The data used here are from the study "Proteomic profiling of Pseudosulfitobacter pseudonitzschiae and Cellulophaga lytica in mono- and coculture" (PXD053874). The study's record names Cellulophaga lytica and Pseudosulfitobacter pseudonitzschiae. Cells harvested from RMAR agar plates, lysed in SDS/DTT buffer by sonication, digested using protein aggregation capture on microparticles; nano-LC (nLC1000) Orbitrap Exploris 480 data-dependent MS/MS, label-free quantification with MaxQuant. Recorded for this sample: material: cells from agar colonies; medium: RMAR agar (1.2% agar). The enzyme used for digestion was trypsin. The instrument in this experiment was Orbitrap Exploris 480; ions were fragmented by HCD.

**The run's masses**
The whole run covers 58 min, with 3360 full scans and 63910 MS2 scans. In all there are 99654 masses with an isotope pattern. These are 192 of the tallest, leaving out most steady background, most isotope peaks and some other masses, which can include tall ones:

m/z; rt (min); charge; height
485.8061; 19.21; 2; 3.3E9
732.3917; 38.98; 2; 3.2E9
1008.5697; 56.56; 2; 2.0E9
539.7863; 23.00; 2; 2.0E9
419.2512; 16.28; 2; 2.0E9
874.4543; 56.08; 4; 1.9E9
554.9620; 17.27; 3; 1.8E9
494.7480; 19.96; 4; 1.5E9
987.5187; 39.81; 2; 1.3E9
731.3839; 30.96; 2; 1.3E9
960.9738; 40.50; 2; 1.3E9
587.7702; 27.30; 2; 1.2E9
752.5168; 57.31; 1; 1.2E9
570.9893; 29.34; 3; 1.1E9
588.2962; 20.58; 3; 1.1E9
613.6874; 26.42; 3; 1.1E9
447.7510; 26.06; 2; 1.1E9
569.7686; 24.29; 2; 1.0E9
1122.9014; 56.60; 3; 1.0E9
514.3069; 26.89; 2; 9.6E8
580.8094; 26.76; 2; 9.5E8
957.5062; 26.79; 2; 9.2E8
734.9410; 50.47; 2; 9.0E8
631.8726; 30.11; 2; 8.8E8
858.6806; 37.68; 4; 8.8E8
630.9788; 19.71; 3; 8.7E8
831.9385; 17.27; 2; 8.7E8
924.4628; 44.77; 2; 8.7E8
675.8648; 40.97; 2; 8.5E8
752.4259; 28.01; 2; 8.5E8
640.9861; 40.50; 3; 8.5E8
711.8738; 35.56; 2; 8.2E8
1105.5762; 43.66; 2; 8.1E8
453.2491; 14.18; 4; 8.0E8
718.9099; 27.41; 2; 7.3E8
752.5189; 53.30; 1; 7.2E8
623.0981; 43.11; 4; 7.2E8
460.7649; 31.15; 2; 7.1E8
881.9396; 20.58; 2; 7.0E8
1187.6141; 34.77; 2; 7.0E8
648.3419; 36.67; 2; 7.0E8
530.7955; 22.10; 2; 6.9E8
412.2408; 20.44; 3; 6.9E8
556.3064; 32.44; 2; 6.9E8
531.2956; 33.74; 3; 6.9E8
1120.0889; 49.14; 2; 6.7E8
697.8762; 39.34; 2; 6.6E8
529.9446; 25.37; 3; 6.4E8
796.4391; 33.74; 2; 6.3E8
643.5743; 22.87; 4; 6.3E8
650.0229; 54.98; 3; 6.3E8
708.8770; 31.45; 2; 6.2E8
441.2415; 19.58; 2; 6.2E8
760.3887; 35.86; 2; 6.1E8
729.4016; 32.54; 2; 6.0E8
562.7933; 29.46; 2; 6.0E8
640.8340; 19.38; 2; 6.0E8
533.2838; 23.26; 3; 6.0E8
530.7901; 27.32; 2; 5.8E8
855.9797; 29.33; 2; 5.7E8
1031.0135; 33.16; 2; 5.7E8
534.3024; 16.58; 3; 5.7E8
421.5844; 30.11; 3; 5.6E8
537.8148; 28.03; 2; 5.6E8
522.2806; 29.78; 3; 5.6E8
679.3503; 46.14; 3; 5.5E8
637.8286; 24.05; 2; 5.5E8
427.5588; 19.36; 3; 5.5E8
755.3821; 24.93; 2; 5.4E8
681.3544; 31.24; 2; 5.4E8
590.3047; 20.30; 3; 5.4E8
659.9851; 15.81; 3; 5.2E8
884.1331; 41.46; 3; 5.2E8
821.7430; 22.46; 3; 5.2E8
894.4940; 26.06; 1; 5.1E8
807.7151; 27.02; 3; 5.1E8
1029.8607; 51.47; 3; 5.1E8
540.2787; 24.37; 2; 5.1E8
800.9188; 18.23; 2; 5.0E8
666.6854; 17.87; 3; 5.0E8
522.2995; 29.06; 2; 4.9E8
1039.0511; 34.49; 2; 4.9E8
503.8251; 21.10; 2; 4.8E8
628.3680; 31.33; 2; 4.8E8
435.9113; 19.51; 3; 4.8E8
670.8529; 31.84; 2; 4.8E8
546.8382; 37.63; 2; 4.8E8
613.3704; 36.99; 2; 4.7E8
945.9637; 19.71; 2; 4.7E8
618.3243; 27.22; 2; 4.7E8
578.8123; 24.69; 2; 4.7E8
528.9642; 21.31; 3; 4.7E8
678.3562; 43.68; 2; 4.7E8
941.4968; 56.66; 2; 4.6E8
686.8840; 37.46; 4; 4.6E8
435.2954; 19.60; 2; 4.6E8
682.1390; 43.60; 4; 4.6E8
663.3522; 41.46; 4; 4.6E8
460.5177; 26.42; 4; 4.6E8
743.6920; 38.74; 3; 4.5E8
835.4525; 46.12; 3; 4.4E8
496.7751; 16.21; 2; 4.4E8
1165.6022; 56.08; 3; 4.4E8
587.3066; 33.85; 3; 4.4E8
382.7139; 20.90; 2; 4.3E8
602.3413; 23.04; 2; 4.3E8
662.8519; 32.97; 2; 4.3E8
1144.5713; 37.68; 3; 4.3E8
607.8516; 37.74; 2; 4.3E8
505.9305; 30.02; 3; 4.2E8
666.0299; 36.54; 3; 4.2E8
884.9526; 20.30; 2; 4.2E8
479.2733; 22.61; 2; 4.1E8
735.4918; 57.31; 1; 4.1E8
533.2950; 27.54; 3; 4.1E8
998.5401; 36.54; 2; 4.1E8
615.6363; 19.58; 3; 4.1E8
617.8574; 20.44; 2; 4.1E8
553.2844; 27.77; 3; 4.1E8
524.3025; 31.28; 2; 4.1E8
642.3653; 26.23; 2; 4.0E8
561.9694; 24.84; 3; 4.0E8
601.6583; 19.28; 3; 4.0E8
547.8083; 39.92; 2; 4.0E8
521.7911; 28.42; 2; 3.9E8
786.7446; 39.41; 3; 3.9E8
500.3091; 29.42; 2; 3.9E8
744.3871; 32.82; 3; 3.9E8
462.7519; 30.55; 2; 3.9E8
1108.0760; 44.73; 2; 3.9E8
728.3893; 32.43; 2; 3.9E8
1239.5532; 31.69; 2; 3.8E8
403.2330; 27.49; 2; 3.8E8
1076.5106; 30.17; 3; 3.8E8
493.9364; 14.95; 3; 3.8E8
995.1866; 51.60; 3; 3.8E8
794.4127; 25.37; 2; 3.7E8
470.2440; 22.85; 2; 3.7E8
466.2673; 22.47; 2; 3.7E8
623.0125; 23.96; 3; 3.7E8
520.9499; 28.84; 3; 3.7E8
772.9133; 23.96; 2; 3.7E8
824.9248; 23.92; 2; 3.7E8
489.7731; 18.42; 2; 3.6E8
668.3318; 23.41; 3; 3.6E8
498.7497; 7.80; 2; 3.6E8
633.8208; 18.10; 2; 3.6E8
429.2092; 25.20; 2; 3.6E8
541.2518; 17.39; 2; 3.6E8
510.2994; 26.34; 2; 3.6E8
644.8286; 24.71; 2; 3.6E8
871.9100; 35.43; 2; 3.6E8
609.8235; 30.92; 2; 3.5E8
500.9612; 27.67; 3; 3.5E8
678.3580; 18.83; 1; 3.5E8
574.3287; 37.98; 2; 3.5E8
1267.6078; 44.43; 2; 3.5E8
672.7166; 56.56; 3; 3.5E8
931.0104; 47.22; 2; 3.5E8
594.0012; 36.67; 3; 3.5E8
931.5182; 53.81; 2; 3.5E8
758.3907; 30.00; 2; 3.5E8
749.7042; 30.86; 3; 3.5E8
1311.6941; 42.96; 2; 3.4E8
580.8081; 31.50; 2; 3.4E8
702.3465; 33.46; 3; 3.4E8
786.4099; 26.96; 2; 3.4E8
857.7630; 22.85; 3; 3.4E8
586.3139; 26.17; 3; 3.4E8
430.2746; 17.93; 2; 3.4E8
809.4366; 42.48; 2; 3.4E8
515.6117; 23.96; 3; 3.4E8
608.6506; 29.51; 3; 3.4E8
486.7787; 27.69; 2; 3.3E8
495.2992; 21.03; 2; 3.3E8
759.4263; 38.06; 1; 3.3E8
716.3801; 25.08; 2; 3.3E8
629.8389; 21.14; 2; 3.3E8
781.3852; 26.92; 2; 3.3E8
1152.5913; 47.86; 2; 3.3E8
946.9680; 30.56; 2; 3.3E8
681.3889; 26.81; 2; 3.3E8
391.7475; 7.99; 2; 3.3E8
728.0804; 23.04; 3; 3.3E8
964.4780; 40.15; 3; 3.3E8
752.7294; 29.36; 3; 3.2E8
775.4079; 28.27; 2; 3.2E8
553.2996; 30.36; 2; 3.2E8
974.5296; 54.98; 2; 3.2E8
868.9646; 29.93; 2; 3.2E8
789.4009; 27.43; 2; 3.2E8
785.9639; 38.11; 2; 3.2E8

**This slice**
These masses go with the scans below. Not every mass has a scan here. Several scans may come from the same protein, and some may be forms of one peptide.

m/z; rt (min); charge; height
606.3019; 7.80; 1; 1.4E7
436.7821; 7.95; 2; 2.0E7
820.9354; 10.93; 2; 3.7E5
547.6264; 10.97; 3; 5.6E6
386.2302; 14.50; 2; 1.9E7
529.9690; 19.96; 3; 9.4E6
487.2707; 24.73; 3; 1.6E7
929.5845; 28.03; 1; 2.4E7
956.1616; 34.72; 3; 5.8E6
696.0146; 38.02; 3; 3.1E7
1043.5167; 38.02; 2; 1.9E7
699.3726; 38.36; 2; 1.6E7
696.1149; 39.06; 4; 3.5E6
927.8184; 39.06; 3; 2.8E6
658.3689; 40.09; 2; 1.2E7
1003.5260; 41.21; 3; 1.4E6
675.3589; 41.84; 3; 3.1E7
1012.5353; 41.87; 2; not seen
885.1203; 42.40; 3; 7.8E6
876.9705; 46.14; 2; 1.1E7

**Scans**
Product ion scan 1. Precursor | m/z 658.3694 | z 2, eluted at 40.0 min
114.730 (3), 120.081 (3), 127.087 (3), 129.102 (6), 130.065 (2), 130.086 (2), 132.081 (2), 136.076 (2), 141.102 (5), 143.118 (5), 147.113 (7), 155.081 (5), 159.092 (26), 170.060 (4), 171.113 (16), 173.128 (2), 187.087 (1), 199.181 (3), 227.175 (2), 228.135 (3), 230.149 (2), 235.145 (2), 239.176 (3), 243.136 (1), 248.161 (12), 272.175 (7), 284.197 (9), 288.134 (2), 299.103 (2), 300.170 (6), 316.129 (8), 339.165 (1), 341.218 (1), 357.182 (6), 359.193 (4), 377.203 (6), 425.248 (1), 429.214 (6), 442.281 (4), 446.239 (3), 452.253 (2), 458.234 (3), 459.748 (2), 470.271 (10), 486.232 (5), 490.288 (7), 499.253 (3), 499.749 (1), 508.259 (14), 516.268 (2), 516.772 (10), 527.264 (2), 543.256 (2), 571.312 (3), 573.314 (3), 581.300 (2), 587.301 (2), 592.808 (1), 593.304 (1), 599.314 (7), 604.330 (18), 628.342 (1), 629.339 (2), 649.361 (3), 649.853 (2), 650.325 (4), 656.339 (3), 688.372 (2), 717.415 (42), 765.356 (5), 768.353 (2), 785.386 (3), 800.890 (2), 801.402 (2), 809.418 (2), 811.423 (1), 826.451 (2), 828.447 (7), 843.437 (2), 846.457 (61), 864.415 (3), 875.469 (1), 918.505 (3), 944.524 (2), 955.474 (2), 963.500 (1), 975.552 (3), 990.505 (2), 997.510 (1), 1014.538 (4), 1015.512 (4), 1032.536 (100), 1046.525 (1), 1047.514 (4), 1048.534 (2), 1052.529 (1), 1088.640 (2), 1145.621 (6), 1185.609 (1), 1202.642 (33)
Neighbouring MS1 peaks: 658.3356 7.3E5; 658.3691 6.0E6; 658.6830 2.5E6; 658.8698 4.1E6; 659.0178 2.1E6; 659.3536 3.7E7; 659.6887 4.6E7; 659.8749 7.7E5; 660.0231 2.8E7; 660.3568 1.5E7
Ion assignments: 147.113 y1, 248.161 y2, 377.203 y3, 490.288 y4, 604.330 y5, 717.415 y6, 846.457 y7, 1032.536 y8, 516.772 y8²⁺, 1145.621 y9, 573.314 y9²⁺, 1202.642 y10, 171.113 b2, 284.197 b3, 599.314 b5, 826.451 b7, 129.102 y1-H2O, 130.086 y1-NH3, 230.149 y2-H2O, 359.193 y3-H2O, 587.301 y5-NH3, 828.447 y7-H2O, 1015.512 y8-NH3, 508.259 y8-NH3²⁺, 1185.609 y10-NH3, 809.418 b7-NH3, 143.118 a2, 649.361 p-H2O²⁺, 649.853 p-NH3²⁺, 228.135 int. LN, 243.136 int. EL, 272.175 int. IW-CO, 288.134 int. WE-CO, 300.170 int. IW, 316.129 int. WE, 341.218 int. LNL, 429.214 int. IWE, 486.232 int. GIWE, 543.256 int. WELN, 159.092 W immonium
Proposed peptide: IGIWELNLETK
Confidence: very strong

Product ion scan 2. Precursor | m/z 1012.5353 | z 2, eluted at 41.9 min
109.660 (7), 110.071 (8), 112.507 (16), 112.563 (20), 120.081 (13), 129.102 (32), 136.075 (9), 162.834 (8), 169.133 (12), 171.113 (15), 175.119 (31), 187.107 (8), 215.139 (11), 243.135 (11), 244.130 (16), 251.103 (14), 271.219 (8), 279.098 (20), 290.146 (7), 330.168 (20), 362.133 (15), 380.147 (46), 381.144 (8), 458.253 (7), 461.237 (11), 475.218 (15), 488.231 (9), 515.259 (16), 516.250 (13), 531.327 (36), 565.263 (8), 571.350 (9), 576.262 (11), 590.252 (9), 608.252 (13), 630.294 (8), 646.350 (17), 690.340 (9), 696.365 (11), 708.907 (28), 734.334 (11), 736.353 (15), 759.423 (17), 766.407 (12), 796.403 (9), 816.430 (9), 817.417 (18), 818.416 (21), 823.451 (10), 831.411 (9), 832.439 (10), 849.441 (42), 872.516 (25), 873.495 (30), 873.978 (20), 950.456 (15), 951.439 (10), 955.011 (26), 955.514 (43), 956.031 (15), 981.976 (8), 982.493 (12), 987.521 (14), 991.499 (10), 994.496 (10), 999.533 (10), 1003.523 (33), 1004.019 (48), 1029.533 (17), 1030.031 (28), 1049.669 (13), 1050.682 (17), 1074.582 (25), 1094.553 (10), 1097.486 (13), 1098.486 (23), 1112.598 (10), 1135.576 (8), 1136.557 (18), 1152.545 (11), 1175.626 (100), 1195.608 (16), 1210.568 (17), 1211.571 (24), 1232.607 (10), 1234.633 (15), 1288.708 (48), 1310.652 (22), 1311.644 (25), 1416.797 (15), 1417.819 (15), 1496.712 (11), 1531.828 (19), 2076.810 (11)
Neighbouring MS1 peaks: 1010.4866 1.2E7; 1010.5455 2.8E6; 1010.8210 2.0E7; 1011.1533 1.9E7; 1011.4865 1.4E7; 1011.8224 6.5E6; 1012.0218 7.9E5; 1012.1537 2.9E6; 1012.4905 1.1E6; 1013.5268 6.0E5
Ion assignments: 175.119 y1, 290.146 y2, 531.327 y4, 646.350 y5, 759.423 y6, 872.516 y7, 1074.582 y9, 1175.626 y10, 1288.708 y11, 1416.797 y12, 708.907 y12²⁺, 1531.828 y13, 766.407 y13²⁺, 873.495 y15²⁺, 955.011 y16²⁺, 279.098 b2, 380.147 b3, 608.252 b5, 736.353 b6, 849.441 b7, 1152.545 b10, 362.133 b3-H2O, 475.218 b4-H2O, 590.252 b5-H2O, 831.411 b7-H2O, 251.103 a2, 1003.523 p-H2O²⁺, 1004.019 p-NH3²⁺, 215.139 int. TL, 244.130 int. DK, 330.168 int. TLD, 136.075 Y immonium, 955.514 y16²⁺ iso1
Proposed peptide: DYTLDKITSDILDLKDR
Confidence: very strong

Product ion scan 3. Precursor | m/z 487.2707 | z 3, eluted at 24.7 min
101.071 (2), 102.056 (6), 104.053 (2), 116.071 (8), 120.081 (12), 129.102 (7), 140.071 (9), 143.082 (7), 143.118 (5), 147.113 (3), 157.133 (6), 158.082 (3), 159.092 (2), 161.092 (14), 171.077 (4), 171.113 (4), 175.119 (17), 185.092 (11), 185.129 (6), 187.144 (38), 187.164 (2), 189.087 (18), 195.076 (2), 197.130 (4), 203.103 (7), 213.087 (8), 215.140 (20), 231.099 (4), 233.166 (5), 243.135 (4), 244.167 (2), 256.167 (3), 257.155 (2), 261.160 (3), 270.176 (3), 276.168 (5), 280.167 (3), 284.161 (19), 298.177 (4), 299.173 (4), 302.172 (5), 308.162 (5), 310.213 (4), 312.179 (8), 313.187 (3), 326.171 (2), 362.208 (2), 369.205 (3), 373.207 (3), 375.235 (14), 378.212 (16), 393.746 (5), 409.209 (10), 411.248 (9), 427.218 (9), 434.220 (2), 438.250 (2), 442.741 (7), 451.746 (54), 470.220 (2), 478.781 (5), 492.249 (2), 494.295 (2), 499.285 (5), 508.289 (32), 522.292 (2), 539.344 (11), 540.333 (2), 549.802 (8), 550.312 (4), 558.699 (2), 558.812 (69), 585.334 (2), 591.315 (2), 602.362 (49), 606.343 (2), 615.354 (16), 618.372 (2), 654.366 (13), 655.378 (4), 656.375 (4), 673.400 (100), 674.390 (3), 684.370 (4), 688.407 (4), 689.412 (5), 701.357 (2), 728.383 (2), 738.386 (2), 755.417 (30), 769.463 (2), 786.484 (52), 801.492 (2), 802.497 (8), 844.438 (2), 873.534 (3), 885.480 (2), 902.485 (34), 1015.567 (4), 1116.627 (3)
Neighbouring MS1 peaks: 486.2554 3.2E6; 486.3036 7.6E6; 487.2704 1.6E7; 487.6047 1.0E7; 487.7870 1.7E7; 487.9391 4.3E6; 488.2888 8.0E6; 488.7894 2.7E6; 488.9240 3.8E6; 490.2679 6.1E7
Ion assignments: 175.119 y1, 312.179 y2, 411.248 y3, 539.344 y4, 270.176 y4²⁺, 654.366 y5, 755.417 y6, 378.212 y6²⁺, 902.485 y7, 451.746 y7²⁺, 1015.567 y8, 508.289 y8²⁺, 1116.627 y9, 558.812 y9²⁺, 615.354 y10²⁺, 231.099 b2, 738.386 y6-NH3, 369.205 y6-H2O²⁺, 442.741 y7-H2O²⁺, 499.285 y8-H2O²⁺, 549.802 y9-H2O²⁺, 213.087 b2-H2O, 326.171 b3-H2O, 427.218 b4-H2O, 102.056 a1, 203.103 a2, 187.144 int. TI-CO, 197.130 int. TI-H2O, 215.140 int. TI, 233.166 int. LF-CO, 261.160 int. LF, 362.208 int. TLF, 492.249 int. FTDK, 120.081 F immonium
Proposed peptide: ETITLFTDKVHR
Confidence: very strong
Probably co-isolated: STIANLVTR [z=2] - 189.087 b2, 276.168 y2, 302.172 b3, 373.207 b4, 375.235 y3, 602.362 y5, 673.400 y6, 786.484 y7

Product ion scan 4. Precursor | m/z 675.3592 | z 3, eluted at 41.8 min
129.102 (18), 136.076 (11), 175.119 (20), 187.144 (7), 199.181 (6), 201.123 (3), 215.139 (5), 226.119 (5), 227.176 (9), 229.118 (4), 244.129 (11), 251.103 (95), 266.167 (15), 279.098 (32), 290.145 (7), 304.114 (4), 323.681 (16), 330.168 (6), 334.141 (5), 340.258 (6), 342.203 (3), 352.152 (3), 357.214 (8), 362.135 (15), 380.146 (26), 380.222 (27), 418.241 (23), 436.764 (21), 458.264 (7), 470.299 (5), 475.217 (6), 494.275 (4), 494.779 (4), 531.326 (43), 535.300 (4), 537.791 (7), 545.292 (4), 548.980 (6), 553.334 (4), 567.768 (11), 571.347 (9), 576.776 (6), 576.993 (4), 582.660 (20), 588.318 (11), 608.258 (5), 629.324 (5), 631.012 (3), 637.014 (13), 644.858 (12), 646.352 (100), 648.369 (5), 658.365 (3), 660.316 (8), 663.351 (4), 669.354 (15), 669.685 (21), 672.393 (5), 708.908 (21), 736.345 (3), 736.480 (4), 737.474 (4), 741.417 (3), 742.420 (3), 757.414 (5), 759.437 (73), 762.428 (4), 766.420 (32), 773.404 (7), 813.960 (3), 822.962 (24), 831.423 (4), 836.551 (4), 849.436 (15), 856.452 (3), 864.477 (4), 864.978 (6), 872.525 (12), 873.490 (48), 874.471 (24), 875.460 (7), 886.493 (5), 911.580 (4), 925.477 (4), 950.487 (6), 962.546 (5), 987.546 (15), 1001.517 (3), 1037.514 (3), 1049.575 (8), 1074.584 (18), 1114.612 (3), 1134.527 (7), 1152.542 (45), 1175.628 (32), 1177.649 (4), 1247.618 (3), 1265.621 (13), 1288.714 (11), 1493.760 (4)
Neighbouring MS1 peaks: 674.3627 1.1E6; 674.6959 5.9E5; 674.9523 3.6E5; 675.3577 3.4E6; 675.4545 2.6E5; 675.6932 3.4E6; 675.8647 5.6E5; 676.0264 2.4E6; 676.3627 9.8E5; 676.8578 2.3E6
Same neutral mass as scan 2, at another charge and at about the same time. Shared peaks include that scan's y6, y7, y9, y10, y11, y12²⁺, y13²⁺ and y15²⁺.
Ion assignments: 175.119 y1, 290.145 y2, 418.241 y3, 531.326 y4, 266.167 y4²⁺, 646.352 y5, 323.681 y5²⁺, 759.437 y6, 380.222 y6²⁺, 872.525 y7, 436.764 y7²⁺, 987.546 y8, 494.275 y8²⁺, 1074.584 y9, 537.791 y9²⁺, 1175.628 y10, 588.318 y10²⁺, 1288.714 y11, 644.858 y11²⁺, 708.908 y12²⁺, 766.420 y13²⁺, 822.962 y14²⁺, 548.980 y14³⁺, 873.490 y15²⁺, 582.660 y15³⁺, 637.014 y16³⁺, 279.098 b2, 380.146 b3, 608.258 b5, 736.345 b6, 849.436 b7, 950.487 b8, 1037.514 b9, 1152.542 b10, 576.776 b10²⁺, 1265.621 b11, 925.477 b16²⁺, 629.324 y5-NH3, 757.414 y13-H2O²⁺, 813.960 y14-H2O²⁺, 864.477 y15-H2O²⁺, 864.978 y15-NH3²⁺, 362.135 b3-H2O, 475.217 b4-H2O, 831.423 b7-H2O, 1134.527 b10-H2O, 567.768 b10-H2O²⁺, 1247.618 b11-H2O, 251.103 a2, 352.152 a3, 669.354 p-H2O³⁺, 669.685 p-NH3³⁺, 187.144 int. TL-CO, 199.181 int. IL-CO, 201.123 int. LD-CO, 215.139 int. TL, 227.176 int. IL, 229.118 int. LD, 244.129 int. DK, 304.114 int. TSD, 330.168 int. TLD, 342.203 int. DIL, 357.214 int. LDK, 458.264 int. TLDK, 470.299 int. LDKI, 136.076 Y immonium, 494.779 y8²⁺ iso1
Proposed peptide: DYTLDKITSDILDLKDR
Confidence: very strong

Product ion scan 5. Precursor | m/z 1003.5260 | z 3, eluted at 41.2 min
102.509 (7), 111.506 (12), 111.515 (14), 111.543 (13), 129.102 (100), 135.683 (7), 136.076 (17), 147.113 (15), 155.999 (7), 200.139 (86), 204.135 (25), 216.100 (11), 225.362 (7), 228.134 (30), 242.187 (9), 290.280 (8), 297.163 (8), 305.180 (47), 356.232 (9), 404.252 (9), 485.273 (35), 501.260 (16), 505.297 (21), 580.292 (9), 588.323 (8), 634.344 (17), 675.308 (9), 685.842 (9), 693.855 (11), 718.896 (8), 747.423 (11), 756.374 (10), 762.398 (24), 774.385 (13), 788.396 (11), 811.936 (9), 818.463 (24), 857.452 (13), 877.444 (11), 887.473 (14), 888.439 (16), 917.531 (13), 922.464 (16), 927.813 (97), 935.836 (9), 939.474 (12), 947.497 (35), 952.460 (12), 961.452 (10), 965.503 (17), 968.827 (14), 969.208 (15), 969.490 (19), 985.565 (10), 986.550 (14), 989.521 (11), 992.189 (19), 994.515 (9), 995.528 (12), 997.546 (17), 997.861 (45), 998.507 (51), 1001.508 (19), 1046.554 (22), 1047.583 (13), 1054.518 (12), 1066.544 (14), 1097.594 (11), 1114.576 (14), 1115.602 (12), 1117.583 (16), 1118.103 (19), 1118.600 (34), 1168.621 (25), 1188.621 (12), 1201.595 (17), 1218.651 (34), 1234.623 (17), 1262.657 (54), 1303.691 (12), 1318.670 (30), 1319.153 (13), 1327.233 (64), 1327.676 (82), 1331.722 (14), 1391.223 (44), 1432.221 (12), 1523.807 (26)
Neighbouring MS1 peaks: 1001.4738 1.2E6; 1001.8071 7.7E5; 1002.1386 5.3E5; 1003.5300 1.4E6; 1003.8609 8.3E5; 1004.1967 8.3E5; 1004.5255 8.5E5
Ion assignments: 147.113 y1, 204.135 y2, 305.180 y3, 404.252 y4, 505.297 y5, 634.344 y6, 747.423 y7, 818.463 y8, 917.531 y9, 718.896 y13²⁺, 1523.807 y14, 762.398 y14²⁺, 811.936 y15²⁺, 1118.103 y21²⁺, 1168.621 y22²⁺, 1262.657 y24²⁺, 1391.223 y26²⁺, 927.813 y26³⁺, 228.134 b2, 356.232 b3, 485.273 b4, 774.385 b7, 888.439 b8, 1001.508 b9, 501.260 b9²⁺, 1114.576 b10, 693.855 b13²⁺, 129.102 y1-H2O, 939.474 y18-NH3²⁺, 995.528 y19-H2O²⁺, 1318.670 y25-NH3²⁺, 756.374 b7-H2O, 200.139 a2, 997.861 p-NH3³⁺, 216.100 int. TN, 242.187 int. IK, 1118.600 y21²⁺ iso1
Proposed peptide: NIKEGMTNLITNGVSFDKEVALETVTGK
Confidence: very strong

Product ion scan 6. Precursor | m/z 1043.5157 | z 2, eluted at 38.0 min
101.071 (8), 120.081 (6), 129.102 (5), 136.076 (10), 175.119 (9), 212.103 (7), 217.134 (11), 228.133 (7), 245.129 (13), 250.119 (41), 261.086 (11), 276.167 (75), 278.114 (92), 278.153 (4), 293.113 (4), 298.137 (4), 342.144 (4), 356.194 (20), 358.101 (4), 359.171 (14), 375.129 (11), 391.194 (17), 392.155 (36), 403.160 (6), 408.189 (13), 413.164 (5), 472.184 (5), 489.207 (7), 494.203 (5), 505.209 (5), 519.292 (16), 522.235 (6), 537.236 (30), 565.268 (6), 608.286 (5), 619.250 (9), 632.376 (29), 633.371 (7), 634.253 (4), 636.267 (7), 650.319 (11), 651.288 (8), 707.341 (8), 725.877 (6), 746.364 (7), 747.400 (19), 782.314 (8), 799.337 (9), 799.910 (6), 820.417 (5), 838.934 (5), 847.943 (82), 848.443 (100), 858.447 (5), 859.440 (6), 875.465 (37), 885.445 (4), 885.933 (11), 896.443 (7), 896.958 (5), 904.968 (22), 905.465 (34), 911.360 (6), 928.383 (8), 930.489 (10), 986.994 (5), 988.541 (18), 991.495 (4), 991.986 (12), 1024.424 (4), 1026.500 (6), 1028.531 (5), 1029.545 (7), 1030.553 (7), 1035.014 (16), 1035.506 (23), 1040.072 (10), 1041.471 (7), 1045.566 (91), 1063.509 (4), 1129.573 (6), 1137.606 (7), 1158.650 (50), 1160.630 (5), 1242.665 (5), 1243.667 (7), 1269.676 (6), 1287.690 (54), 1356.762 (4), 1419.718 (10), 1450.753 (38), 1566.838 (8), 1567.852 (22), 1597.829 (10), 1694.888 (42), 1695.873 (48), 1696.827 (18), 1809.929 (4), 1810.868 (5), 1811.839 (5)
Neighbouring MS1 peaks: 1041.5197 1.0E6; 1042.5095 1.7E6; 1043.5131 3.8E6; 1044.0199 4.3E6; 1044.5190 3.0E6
Ion assignments: 175.119 y1, 276.167 y2, 391.194 y3, 519.292 y4, 632.376 y5, 747.400 y6, 875.465 y7, 988.541 y8, 1045.566 y9, 1158.650 y10, 1287.690 y11, 1450.753 y12, 725.877 y12²⁺, 1597.829 y13, 1694.888 y14, 847.943 y14²⁺, 904.968 y15²⁺, 278.114 b2, 392.155 b3, 489.207 b4, 799.337 b6, 928.383 b7, 1041.471 b8, 1810.868 b15, 1028.531 y9-NH3, 1269.676 y11-H2O, 838.934 y14-H2O²⁺, 896.443 y15-NH3²⁺, 261.086 b2-NH3, 375.129 b3-NH3, 472.184 b4-NH3, 619.250 b5-NH3, 782.314 b6-NH3, 911.360 b7-NH3, 250.119 a2, 1035.014 p-NH3²⁺, 212.103 int. NP, 217.134 int. PF-CO, 245.129 int. PF, 293.113 int. YE, 359.171 int. NPF, 408.189 int. PFY, 522.235 int. YNPF, 537.236 int. PFYE, 650.319 int. PFYEL, 707.341 int. PFYELG, 101.071 Q immonium, 120.081 F immonium, 136.076 Y immonium, 848.443 y14²⁺ iso1, 905.465 y15²⁺ iso1
Proposed peptide: NYNPFYELGIQDIKDTR
Confidence: very strong

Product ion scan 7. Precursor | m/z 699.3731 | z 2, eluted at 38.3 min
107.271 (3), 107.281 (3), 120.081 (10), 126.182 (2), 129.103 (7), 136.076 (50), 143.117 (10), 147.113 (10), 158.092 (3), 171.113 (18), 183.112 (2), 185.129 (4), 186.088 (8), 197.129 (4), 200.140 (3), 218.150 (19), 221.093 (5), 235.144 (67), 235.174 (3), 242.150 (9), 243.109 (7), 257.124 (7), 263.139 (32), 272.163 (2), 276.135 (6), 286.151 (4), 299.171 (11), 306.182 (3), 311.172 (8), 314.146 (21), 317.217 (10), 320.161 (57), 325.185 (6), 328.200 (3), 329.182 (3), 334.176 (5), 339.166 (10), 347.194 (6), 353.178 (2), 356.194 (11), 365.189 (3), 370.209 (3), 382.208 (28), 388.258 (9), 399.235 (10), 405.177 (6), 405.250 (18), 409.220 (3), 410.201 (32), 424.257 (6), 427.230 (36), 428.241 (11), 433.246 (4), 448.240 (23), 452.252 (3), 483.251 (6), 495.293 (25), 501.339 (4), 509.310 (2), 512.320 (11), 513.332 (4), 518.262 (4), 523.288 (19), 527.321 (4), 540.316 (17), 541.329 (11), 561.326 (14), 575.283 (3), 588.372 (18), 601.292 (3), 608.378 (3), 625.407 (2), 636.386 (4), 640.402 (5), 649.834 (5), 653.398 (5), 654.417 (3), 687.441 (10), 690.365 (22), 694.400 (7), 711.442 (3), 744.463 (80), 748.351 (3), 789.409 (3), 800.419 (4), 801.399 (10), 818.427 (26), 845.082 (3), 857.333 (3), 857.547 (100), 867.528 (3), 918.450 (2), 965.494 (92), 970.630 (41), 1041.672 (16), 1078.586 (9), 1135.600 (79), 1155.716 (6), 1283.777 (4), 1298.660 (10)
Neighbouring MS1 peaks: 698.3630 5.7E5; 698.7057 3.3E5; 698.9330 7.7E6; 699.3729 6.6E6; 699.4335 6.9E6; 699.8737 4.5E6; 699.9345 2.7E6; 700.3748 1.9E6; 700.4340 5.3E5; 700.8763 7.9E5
Ion assignments: 147.113 y1, 218.150 y2, 347.194 y3, 448.240 y4, 561.326 y5, 690.365 y6, 818.427 y7, 965.494 y8, 483.251 y8²⁺, 1078.586 y9, 1135.600 y10, 1298.660 y11, 649.834 y11²⁺, 263.139 b2, 320.161 b3, 433.246 b4, 129.103 y1-H2O, 200.140 y2-H2O, 329.182 y3-H2O, 800.419 y7-H2O, 801.399 y7-NH3, 235.144 a2, 405.250 a4, 221.093 int. YG, 276.135 int. FQ, 334.176 int. YGI, 405.177 int. FQE, 518.262 int. IFQE, 120.081 F immonium, 136.076 Y immonium
Proposed peptide: VYGIFQEITEAK
Confidence: very strong
Probably co-isolated: LGANAILGVSLAVAK [z=2] - 171.113 b2, 242.150 b3, 317.217 y3, 356.194 b4, 388.258 y4, 427.230 b5, 501.339 y5, 540.316 b6, 588.372 y6, 653.398 b7, 687.441 y7, 744.463 y8, 857.547 y9, 970.630 y10, 1041.672 y11, 1155.716 y12, 1283.777 y14

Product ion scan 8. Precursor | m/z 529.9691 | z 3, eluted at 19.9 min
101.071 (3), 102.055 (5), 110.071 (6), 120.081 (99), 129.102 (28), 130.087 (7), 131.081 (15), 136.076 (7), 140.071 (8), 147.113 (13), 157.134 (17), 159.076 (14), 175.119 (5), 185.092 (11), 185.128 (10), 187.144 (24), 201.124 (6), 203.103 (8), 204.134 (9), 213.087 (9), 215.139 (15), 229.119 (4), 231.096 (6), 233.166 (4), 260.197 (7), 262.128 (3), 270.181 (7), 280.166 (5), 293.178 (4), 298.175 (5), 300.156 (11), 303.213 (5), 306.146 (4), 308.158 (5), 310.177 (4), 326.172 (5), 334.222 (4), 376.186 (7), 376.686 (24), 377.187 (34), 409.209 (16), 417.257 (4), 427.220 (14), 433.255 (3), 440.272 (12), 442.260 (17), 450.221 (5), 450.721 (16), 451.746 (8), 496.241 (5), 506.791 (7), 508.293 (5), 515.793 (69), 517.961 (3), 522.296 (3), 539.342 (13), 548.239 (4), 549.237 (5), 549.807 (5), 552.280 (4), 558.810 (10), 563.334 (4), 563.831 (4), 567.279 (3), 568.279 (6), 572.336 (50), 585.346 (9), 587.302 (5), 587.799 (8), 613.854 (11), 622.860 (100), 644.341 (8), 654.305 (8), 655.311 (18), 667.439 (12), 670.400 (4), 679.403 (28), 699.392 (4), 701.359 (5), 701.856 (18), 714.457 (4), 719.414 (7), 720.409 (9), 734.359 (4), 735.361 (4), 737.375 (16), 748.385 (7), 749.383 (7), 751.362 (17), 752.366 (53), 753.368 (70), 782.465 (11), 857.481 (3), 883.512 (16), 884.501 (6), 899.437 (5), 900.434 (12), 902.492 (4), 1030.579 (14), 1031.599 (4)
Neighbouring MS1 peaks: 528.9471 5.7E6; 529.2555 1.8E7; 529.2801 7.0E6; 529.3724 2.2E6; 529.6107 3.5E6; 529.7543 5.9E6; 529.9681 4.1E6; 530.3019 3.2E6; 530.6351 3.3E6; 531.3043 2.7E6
Against scan 3, the neutral mass is about 128.10 Da heavier. The peaks in common include that scan's b2. Shifted by that mass, divided by the ion's charge: scan 3's y1 to 303.213 (y2 here), y2 to 440.272 (y3 here), y3 to 539.342 (y4 here), y4 to 667.439 (y5 here), y4²⁺ to 334.222 (y5²⁺ here).
Ion assignments: 147.113 y1, 303.213 y2, 440.272 y3, 539.342 y4, 667.439 y5, 334.222 y5²⁺, 782.465 y6, 883.512 y7, 442.260 y7²⁺, 1030.579 y8, 515.793 y8²⁺, 572.336 y9²⁺, 622.860 y10²⁺, 679.403 y11²⁺, 231.096 b2, 129.102 y1-H2O, 130.087 y1-NH3, 433.255 y7-H2O²⁺, 506.791 y8-H2O²⁺, 563.334 y9-H2O²⁺, 613.854 y10-H2O²⁺, 670.400 y11-H2O²⁺, 213.087 b2-H2O, 326.172 b3-H2O, 427.220 b4-H2O, 102.055 a1, 203.103 a2, 187.144 int. TI-CO, 215.139 int. TI, 110.071 H immonium, 120.081 F immonium, 563.831 y9-H2O²⁺ iso1
Proposed peptide: ETITLFTDKVHRK
Confidence: very strong
Probably co-isolated: SAFPSAYEGK [z=2] - 159.076 b2, 204.134 y2, 306.146 b3, 496.241 y4, 567.279 y5, 751.362 y7

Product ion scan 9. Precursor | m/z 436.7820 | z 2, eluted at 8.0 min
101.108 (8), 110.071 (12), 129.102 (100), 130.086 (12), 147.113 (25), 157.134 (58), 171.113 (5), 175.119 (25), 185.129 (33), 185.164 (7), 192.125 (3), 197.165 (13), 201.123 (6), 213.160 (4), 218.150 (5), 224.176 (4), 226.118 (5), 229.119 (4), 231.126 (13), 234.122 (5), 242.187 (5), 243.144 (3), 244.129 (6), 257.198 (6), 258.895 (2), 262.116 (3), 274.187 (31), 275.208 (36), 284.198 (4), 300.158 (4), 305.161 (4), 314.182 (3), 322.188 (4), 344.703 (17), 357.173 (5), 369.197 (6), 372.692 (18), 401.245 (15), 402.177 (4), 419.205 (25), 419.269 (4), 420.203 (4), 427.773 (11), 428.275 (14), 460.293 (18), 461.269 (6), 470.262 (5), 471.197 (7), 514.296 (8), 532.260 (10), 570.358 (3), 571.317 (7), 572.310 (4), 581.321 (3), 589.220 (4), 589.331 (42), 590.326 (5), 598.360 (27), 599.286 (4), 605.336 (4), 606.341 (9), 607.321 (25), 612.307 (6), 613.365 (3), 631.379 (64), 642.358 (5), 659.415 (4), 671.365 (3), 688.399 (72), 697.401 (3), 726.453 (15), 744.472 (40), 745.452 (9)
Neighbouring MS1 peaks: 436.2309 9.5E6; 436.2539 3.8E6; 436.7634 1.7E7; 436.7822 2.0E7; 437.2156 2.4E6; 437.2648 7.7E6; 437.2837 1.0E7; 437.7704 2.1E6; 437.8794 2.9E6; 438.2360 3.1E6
Ion assignments: 147.113 y1, 275.208 y2, 461.269 y4, 631.379 y6, 242.187 b2, 598.360 b6, 726.453 b7, 129.102 y1-H2O, 130.086 y1-NH3, 257.198 y2-H2O, 613.365 y6-H2O, 224.176 b2-H2O, 101.108 a1, 570.358 a6, 427.773 p-H2O²⁺, 428.275 p-NH3²⁺, 284.198 int. IGL, 300.158 int. LAD
Proposed peptide: KIGLADKK
Confidence: moderate

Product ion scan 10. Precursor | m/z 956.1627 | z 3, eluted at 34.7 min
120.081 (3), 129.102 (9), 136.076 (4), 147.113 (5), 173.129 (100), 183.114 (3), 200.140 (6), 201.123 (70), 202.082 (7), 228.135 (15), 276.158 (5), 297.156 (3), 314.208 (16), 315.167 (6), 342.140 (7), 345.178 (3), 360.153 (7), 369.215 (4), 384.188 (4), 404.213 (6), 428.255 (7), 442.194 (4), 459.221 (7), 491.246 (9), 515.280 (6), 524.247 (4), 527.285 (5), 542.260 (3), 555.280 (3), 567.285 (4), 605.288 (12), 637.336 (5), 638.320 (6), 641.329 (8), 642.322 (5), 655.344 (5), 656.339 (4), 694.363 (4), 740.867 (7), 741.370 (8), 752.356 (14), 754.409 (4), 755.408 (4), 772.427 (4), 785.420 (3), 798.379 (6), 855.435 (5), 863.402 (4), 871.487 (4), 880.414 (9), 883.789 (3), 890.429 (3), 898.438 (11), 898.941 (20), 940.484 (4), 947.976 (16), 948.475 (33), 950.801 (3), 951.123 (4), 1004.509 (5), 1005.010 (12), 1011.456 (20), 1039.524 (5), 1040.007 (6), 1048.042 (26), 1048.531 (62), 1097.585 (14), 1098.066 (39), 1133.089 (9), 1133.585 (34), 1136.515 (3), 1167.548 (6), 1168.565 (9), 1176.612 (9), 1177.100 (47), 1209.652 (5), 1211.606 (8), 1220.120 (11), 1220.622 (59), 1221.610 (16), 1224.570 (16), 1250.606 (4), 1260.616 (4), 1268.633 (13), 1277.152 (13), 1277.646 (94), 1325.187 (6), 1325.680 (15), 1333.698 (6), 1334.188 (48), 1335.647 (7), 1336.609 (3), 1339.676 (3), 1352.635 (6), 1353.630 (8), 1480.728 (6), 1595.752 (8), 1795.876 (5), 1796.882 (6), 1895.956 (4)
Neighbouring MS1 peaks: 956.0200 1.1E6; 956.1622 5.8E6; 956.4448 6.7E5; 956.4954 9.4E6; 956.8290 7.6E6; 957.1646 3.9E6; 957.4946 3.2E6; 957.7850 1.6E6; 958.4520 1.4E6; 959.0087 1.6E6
Ion assignments: 147.113 y1, 276.158 y2, 404.213 y4, 491.246 y5, 605.288 y6, 752.356 y7, 880.414 y8, 1011.456 y9, 1167.548 y11, 1224.570 y12, 1352.635 y13, 1480.728 y14, 740.867 y14²⁺, 1595.752 y15, 798.379 y15²⁺, 1795.876 y17, 898.438 y17²⁺, 947.976 y18²⁺, 1004.509 y19²⁺, 1048.042 y20²⁺, 1133.089 y22²⁺, 1176.612 y23²⁺, 1220.120 y24²⁺, 1277.152 y25²⁺, 1333.698 y26²⁺, 201.123 b2, 314.208 b3, 428.255 b4, 515.280 b5, 772.427 b8, 129.102 y1-H2O, 863.402 y8-NH3, 1039.524 y20-NH3²⁺, 1211.606 y24-NH3²⁺, 1268.633 y25-NH3²⁺, 1325.187 y26-NH3²⁺, 183.114 b2-H2O, 655.344 b7-H2O, 754.409 b8-H2O, 755.408 b8-NH3, 173.129 a2, 200.140 int. IN-CO, 202.082 int. NS, 228.135 int. IN, 297.156 int. INS-H2O, 315.167 int. INS, 345.178 int. SSAV, 360.153 int. NSSA, 120.081 F immonium, 741.370 y14²⁺ iso1, 898.941 y17²⁺ iso1, 948.475 y18²⁺ iso1, 1005.010 y19²⁺ iso1, 1325.680 y26-NH3²⁺ iso1, 1353.630 y13 iso1, 1796.882 y17 iso1
Proposed peptide: SIINSSAVSIVSIDKQGGVMQFNSGAEK
Confidence: very strong

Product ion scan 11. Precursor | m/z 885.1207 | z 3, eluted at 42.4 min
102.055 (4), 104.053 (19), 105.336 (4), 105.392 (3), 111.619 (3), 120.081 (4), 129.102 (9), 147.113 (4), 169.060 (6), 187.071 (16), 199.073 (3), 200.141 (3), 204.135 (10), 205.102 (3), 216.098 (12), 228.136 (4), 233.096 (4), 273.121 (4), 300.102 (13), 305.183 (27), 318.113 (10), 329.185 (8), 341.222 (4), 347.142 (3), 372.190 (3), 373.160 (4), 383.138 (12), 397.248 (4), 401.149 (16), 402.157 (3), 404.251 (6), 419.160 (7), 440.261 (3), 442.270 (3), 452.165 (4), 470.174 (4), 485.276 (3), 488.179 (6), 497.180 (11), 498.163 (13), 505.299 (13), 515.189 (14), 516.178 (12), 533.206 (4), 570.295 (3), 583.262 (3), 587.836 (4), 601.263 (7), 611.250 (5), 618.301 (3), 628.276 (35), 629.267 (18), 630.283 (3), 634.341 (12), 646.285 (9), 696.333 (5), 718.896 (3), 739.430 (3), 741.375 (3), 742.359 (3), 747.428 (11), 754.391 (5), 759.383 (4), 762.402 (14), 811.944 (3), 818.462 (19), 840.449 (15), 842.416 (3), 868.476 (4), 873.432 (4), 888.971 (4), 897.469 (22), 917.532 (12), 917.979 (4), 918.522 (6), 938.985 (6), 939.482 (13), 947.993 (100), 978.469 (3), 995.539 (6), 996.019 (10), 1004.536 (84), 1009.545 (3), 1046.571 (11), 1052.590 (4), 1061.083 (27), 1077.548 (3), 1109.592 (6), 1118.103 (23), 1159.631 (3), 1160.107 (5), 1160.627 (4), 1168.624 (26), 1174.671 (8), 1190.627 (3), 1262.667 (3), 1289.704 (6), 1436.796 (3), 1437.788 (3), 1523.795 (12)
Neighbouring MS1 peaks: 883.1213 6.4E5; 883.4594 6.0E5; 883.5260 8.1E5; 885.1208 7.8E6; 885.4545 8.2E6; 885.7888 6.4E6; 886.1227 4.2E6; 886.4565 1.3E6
Compared with scan 5, the neutral mass is about 355.22 Da lighter. The peaks in common include that scan's y9, y13²⁺, y14, y14²⁺, y15²⁺, y21²⁺, y22²⁺ and y24²⁺. Moved by the same mass: that scan's b7 to 419.160 (b4 here), b9 to 646.285 (b6 here).
Ion assignments: 147.113 y1, 204.135 y2, 305.183 y3, 404.251 y4, 505.299 y5, 634.341 y6, 747.428 y7, 818.462 y8, 917.532 y9, 1046.571 y10, 1174.671 y11, 587.836 y11²⁺, 1289.704 y12, 718.896 y13²⁺, 1523.795 y14, 762.402 y14²⁺, 811.944 y15²⁺, 840.449 y16²⁺, 897.469 y17²⁺, 947.993 y18²⁺, 1004.536 y19²⁺, 1061.083 y20²⁺, 1118.103 y21²⁺, 1168.624 y22²⁺, 1262.667 y24²⁺, 187.071 b2, 318.113 b3, 419.160 b4, 533.206 b5, 646.285 b6, 129.102 y1-H2O, 938.985 y18-H2O²⁺, 939.482 y18-NH3²⁺, 995.539 y19-H2O²⁺, 996.019 y19-NH3²⁺, 1109.592 y21-NH3²⁺, 1159.631 y22-H2O²⁺, 1160.107 y22-NH3²⁺, 169.060 b2-H2O, 300.102 b3-H2O, 401.149 b4-H2O, 515.189 b5-H2O, 516.178 b5-NH3, 628.276 b6-H2O, 629.267 b6-NH3, 842.416 b8-H2O, 102.055 a1, 200.141 int. NL-CO, 205.102 int. MT-CO, 216.098 int. TN, 228.136 int. NL, 233.096 int. MT, 273.121 int. TNG, 329.185 int. TNL, 341.222 int. NLI, 372.190 int. TNGV, 442.270 int. TNLI, 104.053 M immonium, 120.081 F immonium
Proposed peptide: EGMTNLITNGVSFDKEVALETVTGK
Confidence: very strong

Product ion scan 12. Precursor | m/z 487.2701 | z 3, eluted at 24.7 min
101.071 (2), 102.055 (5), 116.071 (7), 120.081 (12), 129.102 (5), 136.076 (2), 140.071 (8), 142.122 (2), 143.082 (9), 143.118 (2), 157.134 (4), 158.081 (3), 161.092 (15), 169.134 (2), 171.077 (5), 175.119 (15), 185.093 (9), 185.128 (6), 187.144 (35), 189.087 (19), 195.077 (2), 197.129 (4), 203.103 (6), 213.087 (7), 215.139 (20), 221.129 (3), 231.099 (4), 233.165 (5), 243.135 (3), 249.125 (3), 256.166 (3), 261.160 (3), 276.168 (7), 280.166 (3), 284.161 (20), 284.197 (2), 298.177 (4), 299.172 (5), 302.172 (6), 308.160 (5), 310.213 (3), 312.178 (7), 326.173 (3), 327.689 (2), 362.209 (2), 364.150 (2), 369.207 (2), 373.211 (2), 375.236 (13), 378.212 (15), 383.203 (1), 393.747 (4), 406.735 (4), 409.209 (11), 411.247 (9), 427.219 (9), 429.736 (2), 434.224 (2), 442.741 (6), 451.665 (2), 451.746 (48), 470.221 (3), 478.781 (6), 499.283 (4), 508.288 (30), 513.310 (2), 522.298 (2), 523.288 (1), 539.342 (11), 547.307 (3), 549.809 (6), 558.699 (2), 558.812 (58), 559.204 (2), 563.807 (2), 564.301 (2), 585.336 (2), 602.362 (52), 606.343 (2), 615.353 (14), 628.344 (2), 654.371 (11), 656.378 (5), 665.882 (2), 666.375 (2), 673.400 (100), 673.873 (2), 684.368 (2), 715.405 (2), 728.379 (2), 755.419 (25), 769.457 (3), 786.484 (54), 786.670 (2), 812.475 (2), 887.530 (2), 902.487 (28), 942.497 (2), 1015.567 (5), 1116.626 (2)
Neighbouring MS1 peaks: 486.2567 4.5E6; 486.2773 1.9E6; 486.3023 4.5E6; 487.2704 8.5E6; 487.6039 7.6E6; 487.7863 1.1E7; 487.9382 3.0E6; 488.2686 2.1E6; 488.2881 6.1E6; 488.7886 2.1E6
Same precursor as scan 3 and at about the same time. Recurring here: that scan's y6²⁺, y7, y7²⁺, y8, y8²⁺, y9, y9²⁺ and y10²⁺.
Ion assignments: 175.119 y1, 312.178 y2, 411.247 y3, 539.342 y4, 654.371 y5, 327.689 y5²⁺, 755.419 y6, 378.212 y6²⁺, 902.487 y7, 451.746 y7²⁺, 1015.567 y8, 508.288 y8²⁺, 1116.626 y9, 558.812 y9²⁺, 615.353 y10²⁺, 665.882 y11²⁺, 231.099 b2, 369.207 y6-H2O²⁺, 442.741 y7-H2O²⁺, 499.283 y8-H2O²⁺, 549.809 y9-H2O²⁺, 606.343 y10-H2O²⁺, 213.087 b2-H2O, 326.173 b3-H2O, 427.219 b4-H2O, 102.055 a1, 203.103 a2, 362.209 int. TLF, 364.150 int. FTD, 120.081 F immonium
Proposed peptide: ETITLFTDKVHR
Confidence: very strong
Probably co-isolated: STIANLVTR [z=2] - 189.087 b2, 276.168 y2, 302.172 b3, 373.211 b4, 375.236 y3, 602.362 y5, 673.400 y6, 786.484 y7, 887.530 y8

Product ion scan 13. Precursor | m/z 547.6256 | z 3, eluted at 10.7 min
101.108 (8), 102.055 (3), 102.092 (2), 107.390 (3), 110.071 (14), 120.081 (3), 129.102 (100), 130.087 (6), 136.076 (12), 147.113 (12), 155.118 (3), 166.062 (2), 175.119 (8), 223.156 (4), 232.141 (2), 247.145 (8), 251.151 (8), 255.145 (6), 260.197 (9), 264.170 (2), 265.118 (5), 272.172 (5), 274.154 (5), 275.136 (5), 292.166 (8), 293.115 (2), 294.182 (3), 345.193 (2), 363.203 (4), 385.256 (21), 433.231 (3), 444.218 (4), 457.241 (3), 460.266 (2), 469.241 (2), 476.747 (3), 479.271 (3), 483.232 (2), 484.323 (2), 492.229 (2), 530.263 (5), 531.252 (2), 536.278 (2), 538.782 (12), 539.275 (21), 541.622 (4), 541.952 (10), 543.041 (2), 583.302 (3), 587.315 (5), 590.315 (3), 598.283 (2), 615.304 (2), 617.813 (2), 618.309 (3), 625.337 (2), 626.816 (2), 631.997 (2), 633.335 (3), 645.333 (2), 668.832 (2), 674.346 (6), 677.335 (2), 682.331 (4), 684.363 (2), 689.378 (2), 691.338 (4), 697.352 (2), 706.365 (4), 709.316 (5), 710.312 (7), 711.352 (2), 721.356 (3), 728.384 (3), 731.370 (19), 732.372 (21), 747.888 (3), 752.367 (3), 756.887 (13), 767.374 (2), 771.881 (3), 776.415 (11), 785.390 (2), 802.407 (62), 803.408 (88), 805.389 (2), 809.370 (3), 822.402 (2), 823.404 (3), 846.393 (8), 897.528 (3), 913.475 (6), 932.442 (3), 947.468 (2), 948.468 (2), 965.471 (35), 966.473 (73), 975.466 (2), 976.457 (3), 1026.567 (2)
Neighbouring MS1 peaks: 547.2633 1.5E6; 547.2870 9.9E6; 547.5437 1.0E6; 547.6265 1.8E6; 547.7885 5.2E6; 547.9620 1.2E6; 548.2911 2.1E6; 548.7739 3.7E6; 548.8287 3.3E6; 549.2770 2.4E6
Ion assignments: 147.113 y1, 260.197 y2, 590.315 y5, 689.378 y6, 345.193 y6²⁺, 776.415 y7, 913.475 y8, 457.241 y8²⁺, 1026.567 y9, 706.365 y12²⁺, 756.887 y13²⁺, 615.304 b5, 433.231 b7²⁺, 476.747 b8²⁺, 583.302 b10²⁺, 626.816 b11²⁺, 691.338 b12²⁺, 747.888 b13²⁺, 129.102 y1-H2O, 130.087 y1-NH3, 633.335 y11-NH3²⁺, 697.352 y12-H2O²⁺, 469.241 b4-H2O, 598.283 b5-NH3, 617.813 b11-H2O²⁺, 618.309 b11-NH3²⁺, 682.331 b12-H2O²⁺, 101.108 a1, 541.622 p-H2O³⁺, 541.952 p-NH3³⁺, 102.055 E immonium, 110.071 H immonium
Proposed peptide: KTEQQLHSVNSELK
Confidence: very strong
Probably co-isolated: KYAGSSDLPR [z=2] - 175.119 y1, 272.172 y2, 292.166 b2, 363.203 b3, 385.256 y3, 587.315 y5, 674.346 y6, 709.316 b7, 731.370 y7, 802.407 y8, 822.402 b8, 965.471 y9

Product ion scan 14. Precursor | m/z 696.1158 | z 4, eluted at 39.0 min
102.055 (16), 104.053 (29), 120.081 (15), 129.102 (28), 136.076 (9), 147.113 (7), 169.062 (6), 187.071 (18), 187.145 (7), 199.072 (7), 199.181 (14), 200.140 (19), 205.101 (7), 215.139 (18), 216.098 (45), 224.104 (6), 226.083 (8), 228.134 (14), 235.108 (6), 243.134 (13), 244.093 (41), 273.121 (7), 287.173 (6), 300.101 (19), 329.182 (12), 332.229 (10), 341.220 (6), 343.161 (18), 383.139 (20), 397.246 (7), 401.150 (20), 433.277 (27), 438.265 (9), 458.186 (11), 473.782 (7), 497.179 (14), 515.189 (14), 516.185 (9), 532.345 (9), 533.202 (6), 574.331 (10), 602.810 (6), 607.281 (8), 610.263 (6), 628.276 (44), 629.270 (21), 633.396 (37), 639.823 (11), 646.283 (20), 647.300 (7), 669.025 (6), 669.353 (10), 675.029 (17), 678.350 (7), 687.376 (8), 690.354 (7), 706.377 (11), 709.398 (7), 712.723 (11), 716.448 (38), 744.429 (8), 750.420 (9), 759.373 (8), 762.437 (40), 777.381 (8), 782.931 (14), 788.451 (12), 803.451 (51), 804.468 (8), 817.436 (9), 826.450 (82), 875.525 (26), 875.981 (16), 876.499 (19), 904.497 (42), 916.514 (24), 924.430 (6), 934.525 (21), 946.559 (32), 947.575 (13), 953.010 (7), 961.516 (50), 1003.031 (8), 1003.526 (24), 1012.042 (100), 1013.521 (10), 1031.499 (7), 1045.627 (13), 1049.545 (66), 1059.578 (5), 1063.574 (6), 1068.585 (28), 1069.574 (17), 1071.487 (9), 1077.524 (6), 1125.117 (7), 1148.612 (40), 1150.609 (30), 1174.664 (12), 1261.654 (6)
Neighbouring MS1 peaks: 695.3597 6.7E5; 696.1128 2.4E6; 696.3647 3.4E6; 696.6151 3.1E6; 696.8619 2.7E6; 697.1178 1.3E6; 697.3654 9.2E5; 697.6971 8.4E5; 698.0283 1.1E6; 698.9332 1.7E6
Relative to scan 11, the neutral mass is about 128.09 Da heavier. Shared peaks include that scan's b2, b5, b6 and y1. Shifted by that mass: scan 11's y2 to 332.229 (y3 here), y3 to 433.277 (y4 here), y4 to 532.345 (y5 here), y5 to 633.396 (y6 here), y6 to 762.437 (y7 here).
Ion assignments: 147.113 y1, 332.229 y3, 433.277 y4, 532.345 y5, 633.396 y6, 762.437 y7, 875.525 y8, 438.265 y8²⁺, 946.559 y9, 473.782 y9²⁺, 1045.627 y10, 1174.664 y11, 709.398 y13²⁺, 782.931 y14²⁺, 826.450 y15²⁺, 875.981 y16²⁺, 904.497 y17²⁺, 961.516 y18²⁺, 1012.042 y19²⁺, 675.029 y19³⁺, 1068.585 y20²⁺, 712.723 y20³⁺, 1125.117 y21²⁺, 750.420 y21³⁺, 187.071 b2, 533.202 b5, 646.283 b6, 759.373 b7, 129.102 y1-H2O, 744.429 y7-H2O, 817.436 y15-H2O²⁺, 953.010 y18-NH3²⁺, 1003.031 y19-H2O²⁺, 1003.526 y19-NH3²⁺, 1059.578 y20-H2O²⁺, 169.062 b2-H2O, 300.101 b3-H2O, 401.150 b4-H2O, 515.189 b5-H2O, 628.276 b6-H2O, 629.270 b6-NH3, 102.055 a1, 187.145 int. IT-CO, 200.140 int. NL-CO, 215.139 int. IT, 216.098 int. TN, 228.134 int. NL, 235.108 int. SF, 243.134 int. LE, 273.121 int. TNG, 287.173 int. TGK, 329.182 int. TNL, 341.220 int. NLI, 104.053 M immonium, 120.081 F immonium
Proposed peptide: EGMTNLITNGVSFDKEVALETVTGKK
Confidence: very strong

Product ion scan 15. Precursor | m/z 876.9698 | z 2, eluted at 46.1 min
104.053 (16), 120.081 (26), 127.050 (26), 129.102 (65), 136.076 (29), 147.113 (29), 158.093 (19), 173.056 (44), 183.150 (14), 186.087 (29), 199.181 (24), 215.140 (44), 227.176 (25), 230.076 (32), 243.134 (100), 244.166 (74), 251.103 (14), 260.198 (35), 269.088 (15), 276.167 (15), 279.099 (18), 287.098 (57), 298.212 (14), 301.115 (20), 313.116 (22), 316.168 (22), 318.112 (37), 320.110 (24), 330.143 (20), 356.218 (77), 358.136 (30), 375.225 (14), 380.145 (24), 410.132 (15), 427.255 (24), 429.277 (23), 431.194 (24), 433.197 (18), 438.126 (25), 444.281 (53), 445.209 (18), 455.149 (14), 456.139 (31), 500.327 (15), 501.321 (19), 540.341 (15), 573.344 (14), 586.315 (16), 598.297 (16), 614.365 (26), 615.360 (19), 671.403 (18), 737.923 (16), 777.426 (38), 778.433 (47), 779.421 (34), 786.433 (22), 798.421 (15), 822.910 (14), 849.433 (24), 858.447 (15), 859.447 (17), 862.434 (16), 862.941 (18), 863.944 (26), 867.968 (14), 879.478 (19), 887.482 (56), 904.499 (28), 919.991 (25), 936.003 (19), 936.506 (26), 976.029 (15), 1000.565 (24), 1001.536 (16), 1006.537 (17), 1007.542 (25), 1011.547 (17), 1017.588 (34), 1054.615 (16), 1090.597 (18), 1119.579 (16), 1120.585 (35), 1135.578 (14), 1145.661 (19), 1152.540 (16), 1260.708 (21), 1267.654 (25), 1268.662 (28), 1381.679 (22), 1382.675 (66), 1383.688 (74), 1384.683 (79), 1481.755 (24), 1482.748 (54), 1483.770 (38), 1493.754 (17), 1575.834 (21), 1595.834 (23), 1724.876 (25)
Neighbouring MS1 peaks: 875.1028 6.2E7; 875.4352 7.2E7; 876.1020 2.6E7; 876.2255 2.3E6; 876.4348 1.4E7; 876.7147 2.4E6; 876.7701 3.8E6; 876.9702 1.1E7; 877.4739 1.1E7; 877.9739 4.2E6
Compared with scan 4, this peptide measures about 271.13 Da lighter. The peaks in common include scan 4's b2, b3, b7 and b10. Shifted by that mass: that scan's y3 to 147.113 (y1 here), y4 to 260.198 (y2 here), y5 to 375.225 (y3 here), y10 to 904.499 (y8 here), y11 to 1017.588 (y9 here).
Ion assignments: 147.113 y1, 260.198 y2, 375.225 y3, 904.499 y8, 1017.588 y9, 573.344 y10²⁺, 1260.708 y11, 737.923 y13²⁺, 279.099 b2, 380.145 b3, 849.433 b7, 1152.540 b10, 1493.754 b13, 129.102 y1-H2O, 786.433 y7-NH3, 887.482 y8-NH3, 1000.565 y9-NH3, 251.103 a2, 867.968 p-H2O²⁺, 136.076 Y immonium
Proposed peptide: DYTLDKITSDILDLK
Confidence: very strong

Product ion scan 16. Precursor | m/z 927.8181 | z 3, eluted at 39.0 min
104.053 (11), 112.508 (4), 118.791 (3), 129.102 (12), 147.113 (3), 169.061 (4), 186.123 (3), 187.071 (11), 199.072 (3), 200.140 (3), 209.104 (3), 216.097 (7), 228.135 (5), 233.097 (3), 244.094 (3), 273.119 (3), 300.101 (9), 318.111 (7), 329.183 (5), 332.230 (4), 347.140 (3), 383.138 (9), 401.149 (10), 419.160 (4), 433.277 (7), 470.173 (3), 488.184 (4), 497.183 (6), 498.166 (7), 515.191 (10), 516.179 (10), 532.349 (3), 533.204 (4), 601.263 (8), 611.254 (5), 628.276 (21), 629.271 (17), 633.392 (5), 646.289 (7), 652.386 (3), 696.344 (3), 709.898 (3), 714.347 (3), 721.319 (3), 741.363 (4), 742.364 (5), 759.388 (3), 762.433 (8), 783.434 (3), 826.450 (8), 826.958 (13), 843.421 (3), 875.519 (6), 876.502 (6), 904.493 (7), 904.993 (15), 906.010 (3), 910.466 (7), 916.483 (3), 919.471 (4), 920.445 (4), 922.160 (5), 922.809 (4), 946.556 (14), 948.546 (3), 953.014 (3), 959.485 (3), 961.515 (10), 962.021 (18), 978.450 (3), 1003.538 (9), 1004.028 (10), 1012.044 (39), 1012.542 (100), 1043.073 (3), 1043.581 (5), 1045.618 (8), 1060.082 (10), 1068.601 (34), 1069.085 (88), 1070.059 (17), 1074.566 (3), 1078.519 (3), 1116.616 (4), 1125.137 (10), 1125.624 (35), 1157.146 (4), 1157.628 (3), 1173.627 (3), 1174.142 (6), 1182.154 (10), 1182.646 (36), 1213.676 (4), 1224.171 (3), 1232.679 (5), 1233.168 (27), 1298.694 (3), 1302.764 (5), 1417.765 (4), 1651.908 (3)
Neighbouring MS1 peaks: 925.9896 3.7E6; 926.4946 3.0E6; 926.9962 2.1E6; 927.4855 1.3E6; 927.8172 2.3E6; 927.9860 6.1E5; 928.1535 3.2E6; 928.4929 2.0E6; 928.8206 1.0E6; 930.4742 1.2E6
Same neutral mass as scan 14, in a different charge state and at about the same time. The peaks in common include that scan's y9, y10, y15²⁺, y17²⁺, y18²⁺, y19²⁺, y20²⁺ and y21²⁺.
Ion assignments: 147.113 y1, 332.230 y3, 433.277 y4, 532.349 y5, 633.392 y6, 762.433 y7, 875.519 y8, 946.556 y9, 1045.618 y10, 1302.764 y12, 1417.765 y13, 1651.908 y15, 826.450 y15²⁺, 904.493 y17²⁺, 961.515 y18²⁺, 1012.044 y19²⁺, 1068.601 y20²⁺, 1125.137 y21²⁺, 1182.154 y22²⁺, 1232.679 y23²⁺, 187.071 b2, 318.111 b3, 419.160 b4, 533.204 b5, 646.289 b6, 129.102 y1-H2O, 1157.628 y11-NH3, 953.014 y18-NH3²⁺, 1003.538 y19-NH3²⁺, 1060.082 y20-NH3²⁺, 1116.616 y21-NH3²⁺, 1173.627 y22-NH3²⁺, 1224.171 y23-NH3²⁺, 169.061 b2-H2O, 300.101 b3-H2O, 401.149 b4-H2O, 515.191 b5-H2O, 516.179 b5-NH3, 628.276 b6-H2O, 629.271 b6-NH3, 741.363 b7-H2O, 273.119 int. TNG, 329.183 int. TNL, 347.140 int. MTN, 104.053 M immonium, 826.958 y15²⁺ iso1, 904.993 y17²⁺ iso1, 962.021 y18²⁺ iso1
Proposed peptide: EGMTNLITNGVSFDKEVALETVTGKK
Confidence: very strong

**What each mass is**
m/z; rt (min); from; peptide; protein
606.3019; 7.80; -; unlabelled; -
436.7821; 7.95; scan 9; KIGLADKK (uncertain); histidine kinase (F0REJ6), if the peptide is right
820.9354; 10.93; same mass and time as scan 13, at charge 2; KTEQQLHSVNSELK; histidine kinase (F0REJ6)
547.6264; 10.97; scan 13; KTEQQLHSVNSELK; histidine kinase (F0REJ6)
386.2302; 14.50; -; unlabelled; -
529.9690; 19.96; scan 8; ETITLFTDKVHRK; histidine kinase (F0REJ6)
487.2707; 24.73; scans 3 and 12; ETITLFTDKVHR; histidine kinase (F0REJ6)
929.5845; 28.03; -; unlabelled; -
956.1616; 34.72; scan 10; SIINSSAVSIVSIDKQGGVMQFNSGAEK; histidine kinase (F0REJ6)
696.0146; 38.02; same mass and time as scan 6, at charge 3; NYNPFYELGIQDIKDTR; histidine kinase (F0REJ6)
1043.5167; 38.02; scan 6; NYNPFYELGIQDIKDTR; histidine kinase (F0REJ6)
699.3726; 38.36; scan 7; VYGIFQEITEAK; histidine kinase (F0REJ6)
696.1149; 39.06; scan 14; EGMTNLITNGVSFDKEVALETVTGKK; histidine kinase (F0REJ6)
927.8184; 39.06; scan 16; EGMTNLITNGVSFDKEVALETVTGKK; histidine kinase (F0REJ6)
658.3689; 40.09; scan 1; IGIWELNLETK; histidine kinase (F0REJ6)
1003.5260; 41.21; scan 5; NIKEGMTNLITNGVSFDKEVALETVTGK; histidine kinase (F0REJ6)
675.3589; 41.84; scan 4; DYTLDKITSDILDLKDR; histidine kinase (F0REJ6)
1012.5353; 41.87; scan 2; DYTLDKITSDILDLKDR; histidine kinase (F0REJ6)
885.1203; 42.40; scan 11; EGMTNLITNGVSFDKEVALETVTGK; histidine kinase (F0REJ6)
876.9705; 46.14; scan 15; DYTLDKITSDILDLK; histidine kinase (F0REJ6)

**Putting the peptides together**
- Scans 1, 2, 3, 4, 5, 6, 7, 8, 10, 11, 12, 13, 14, 15 and 16: 12 peptides of histidine kinase (Celly_3194, F0REJ6). These scans cover residues 24-51, 58-99, 118-171 and 213-229 of its 764 residues. Scan 9 may belong here too.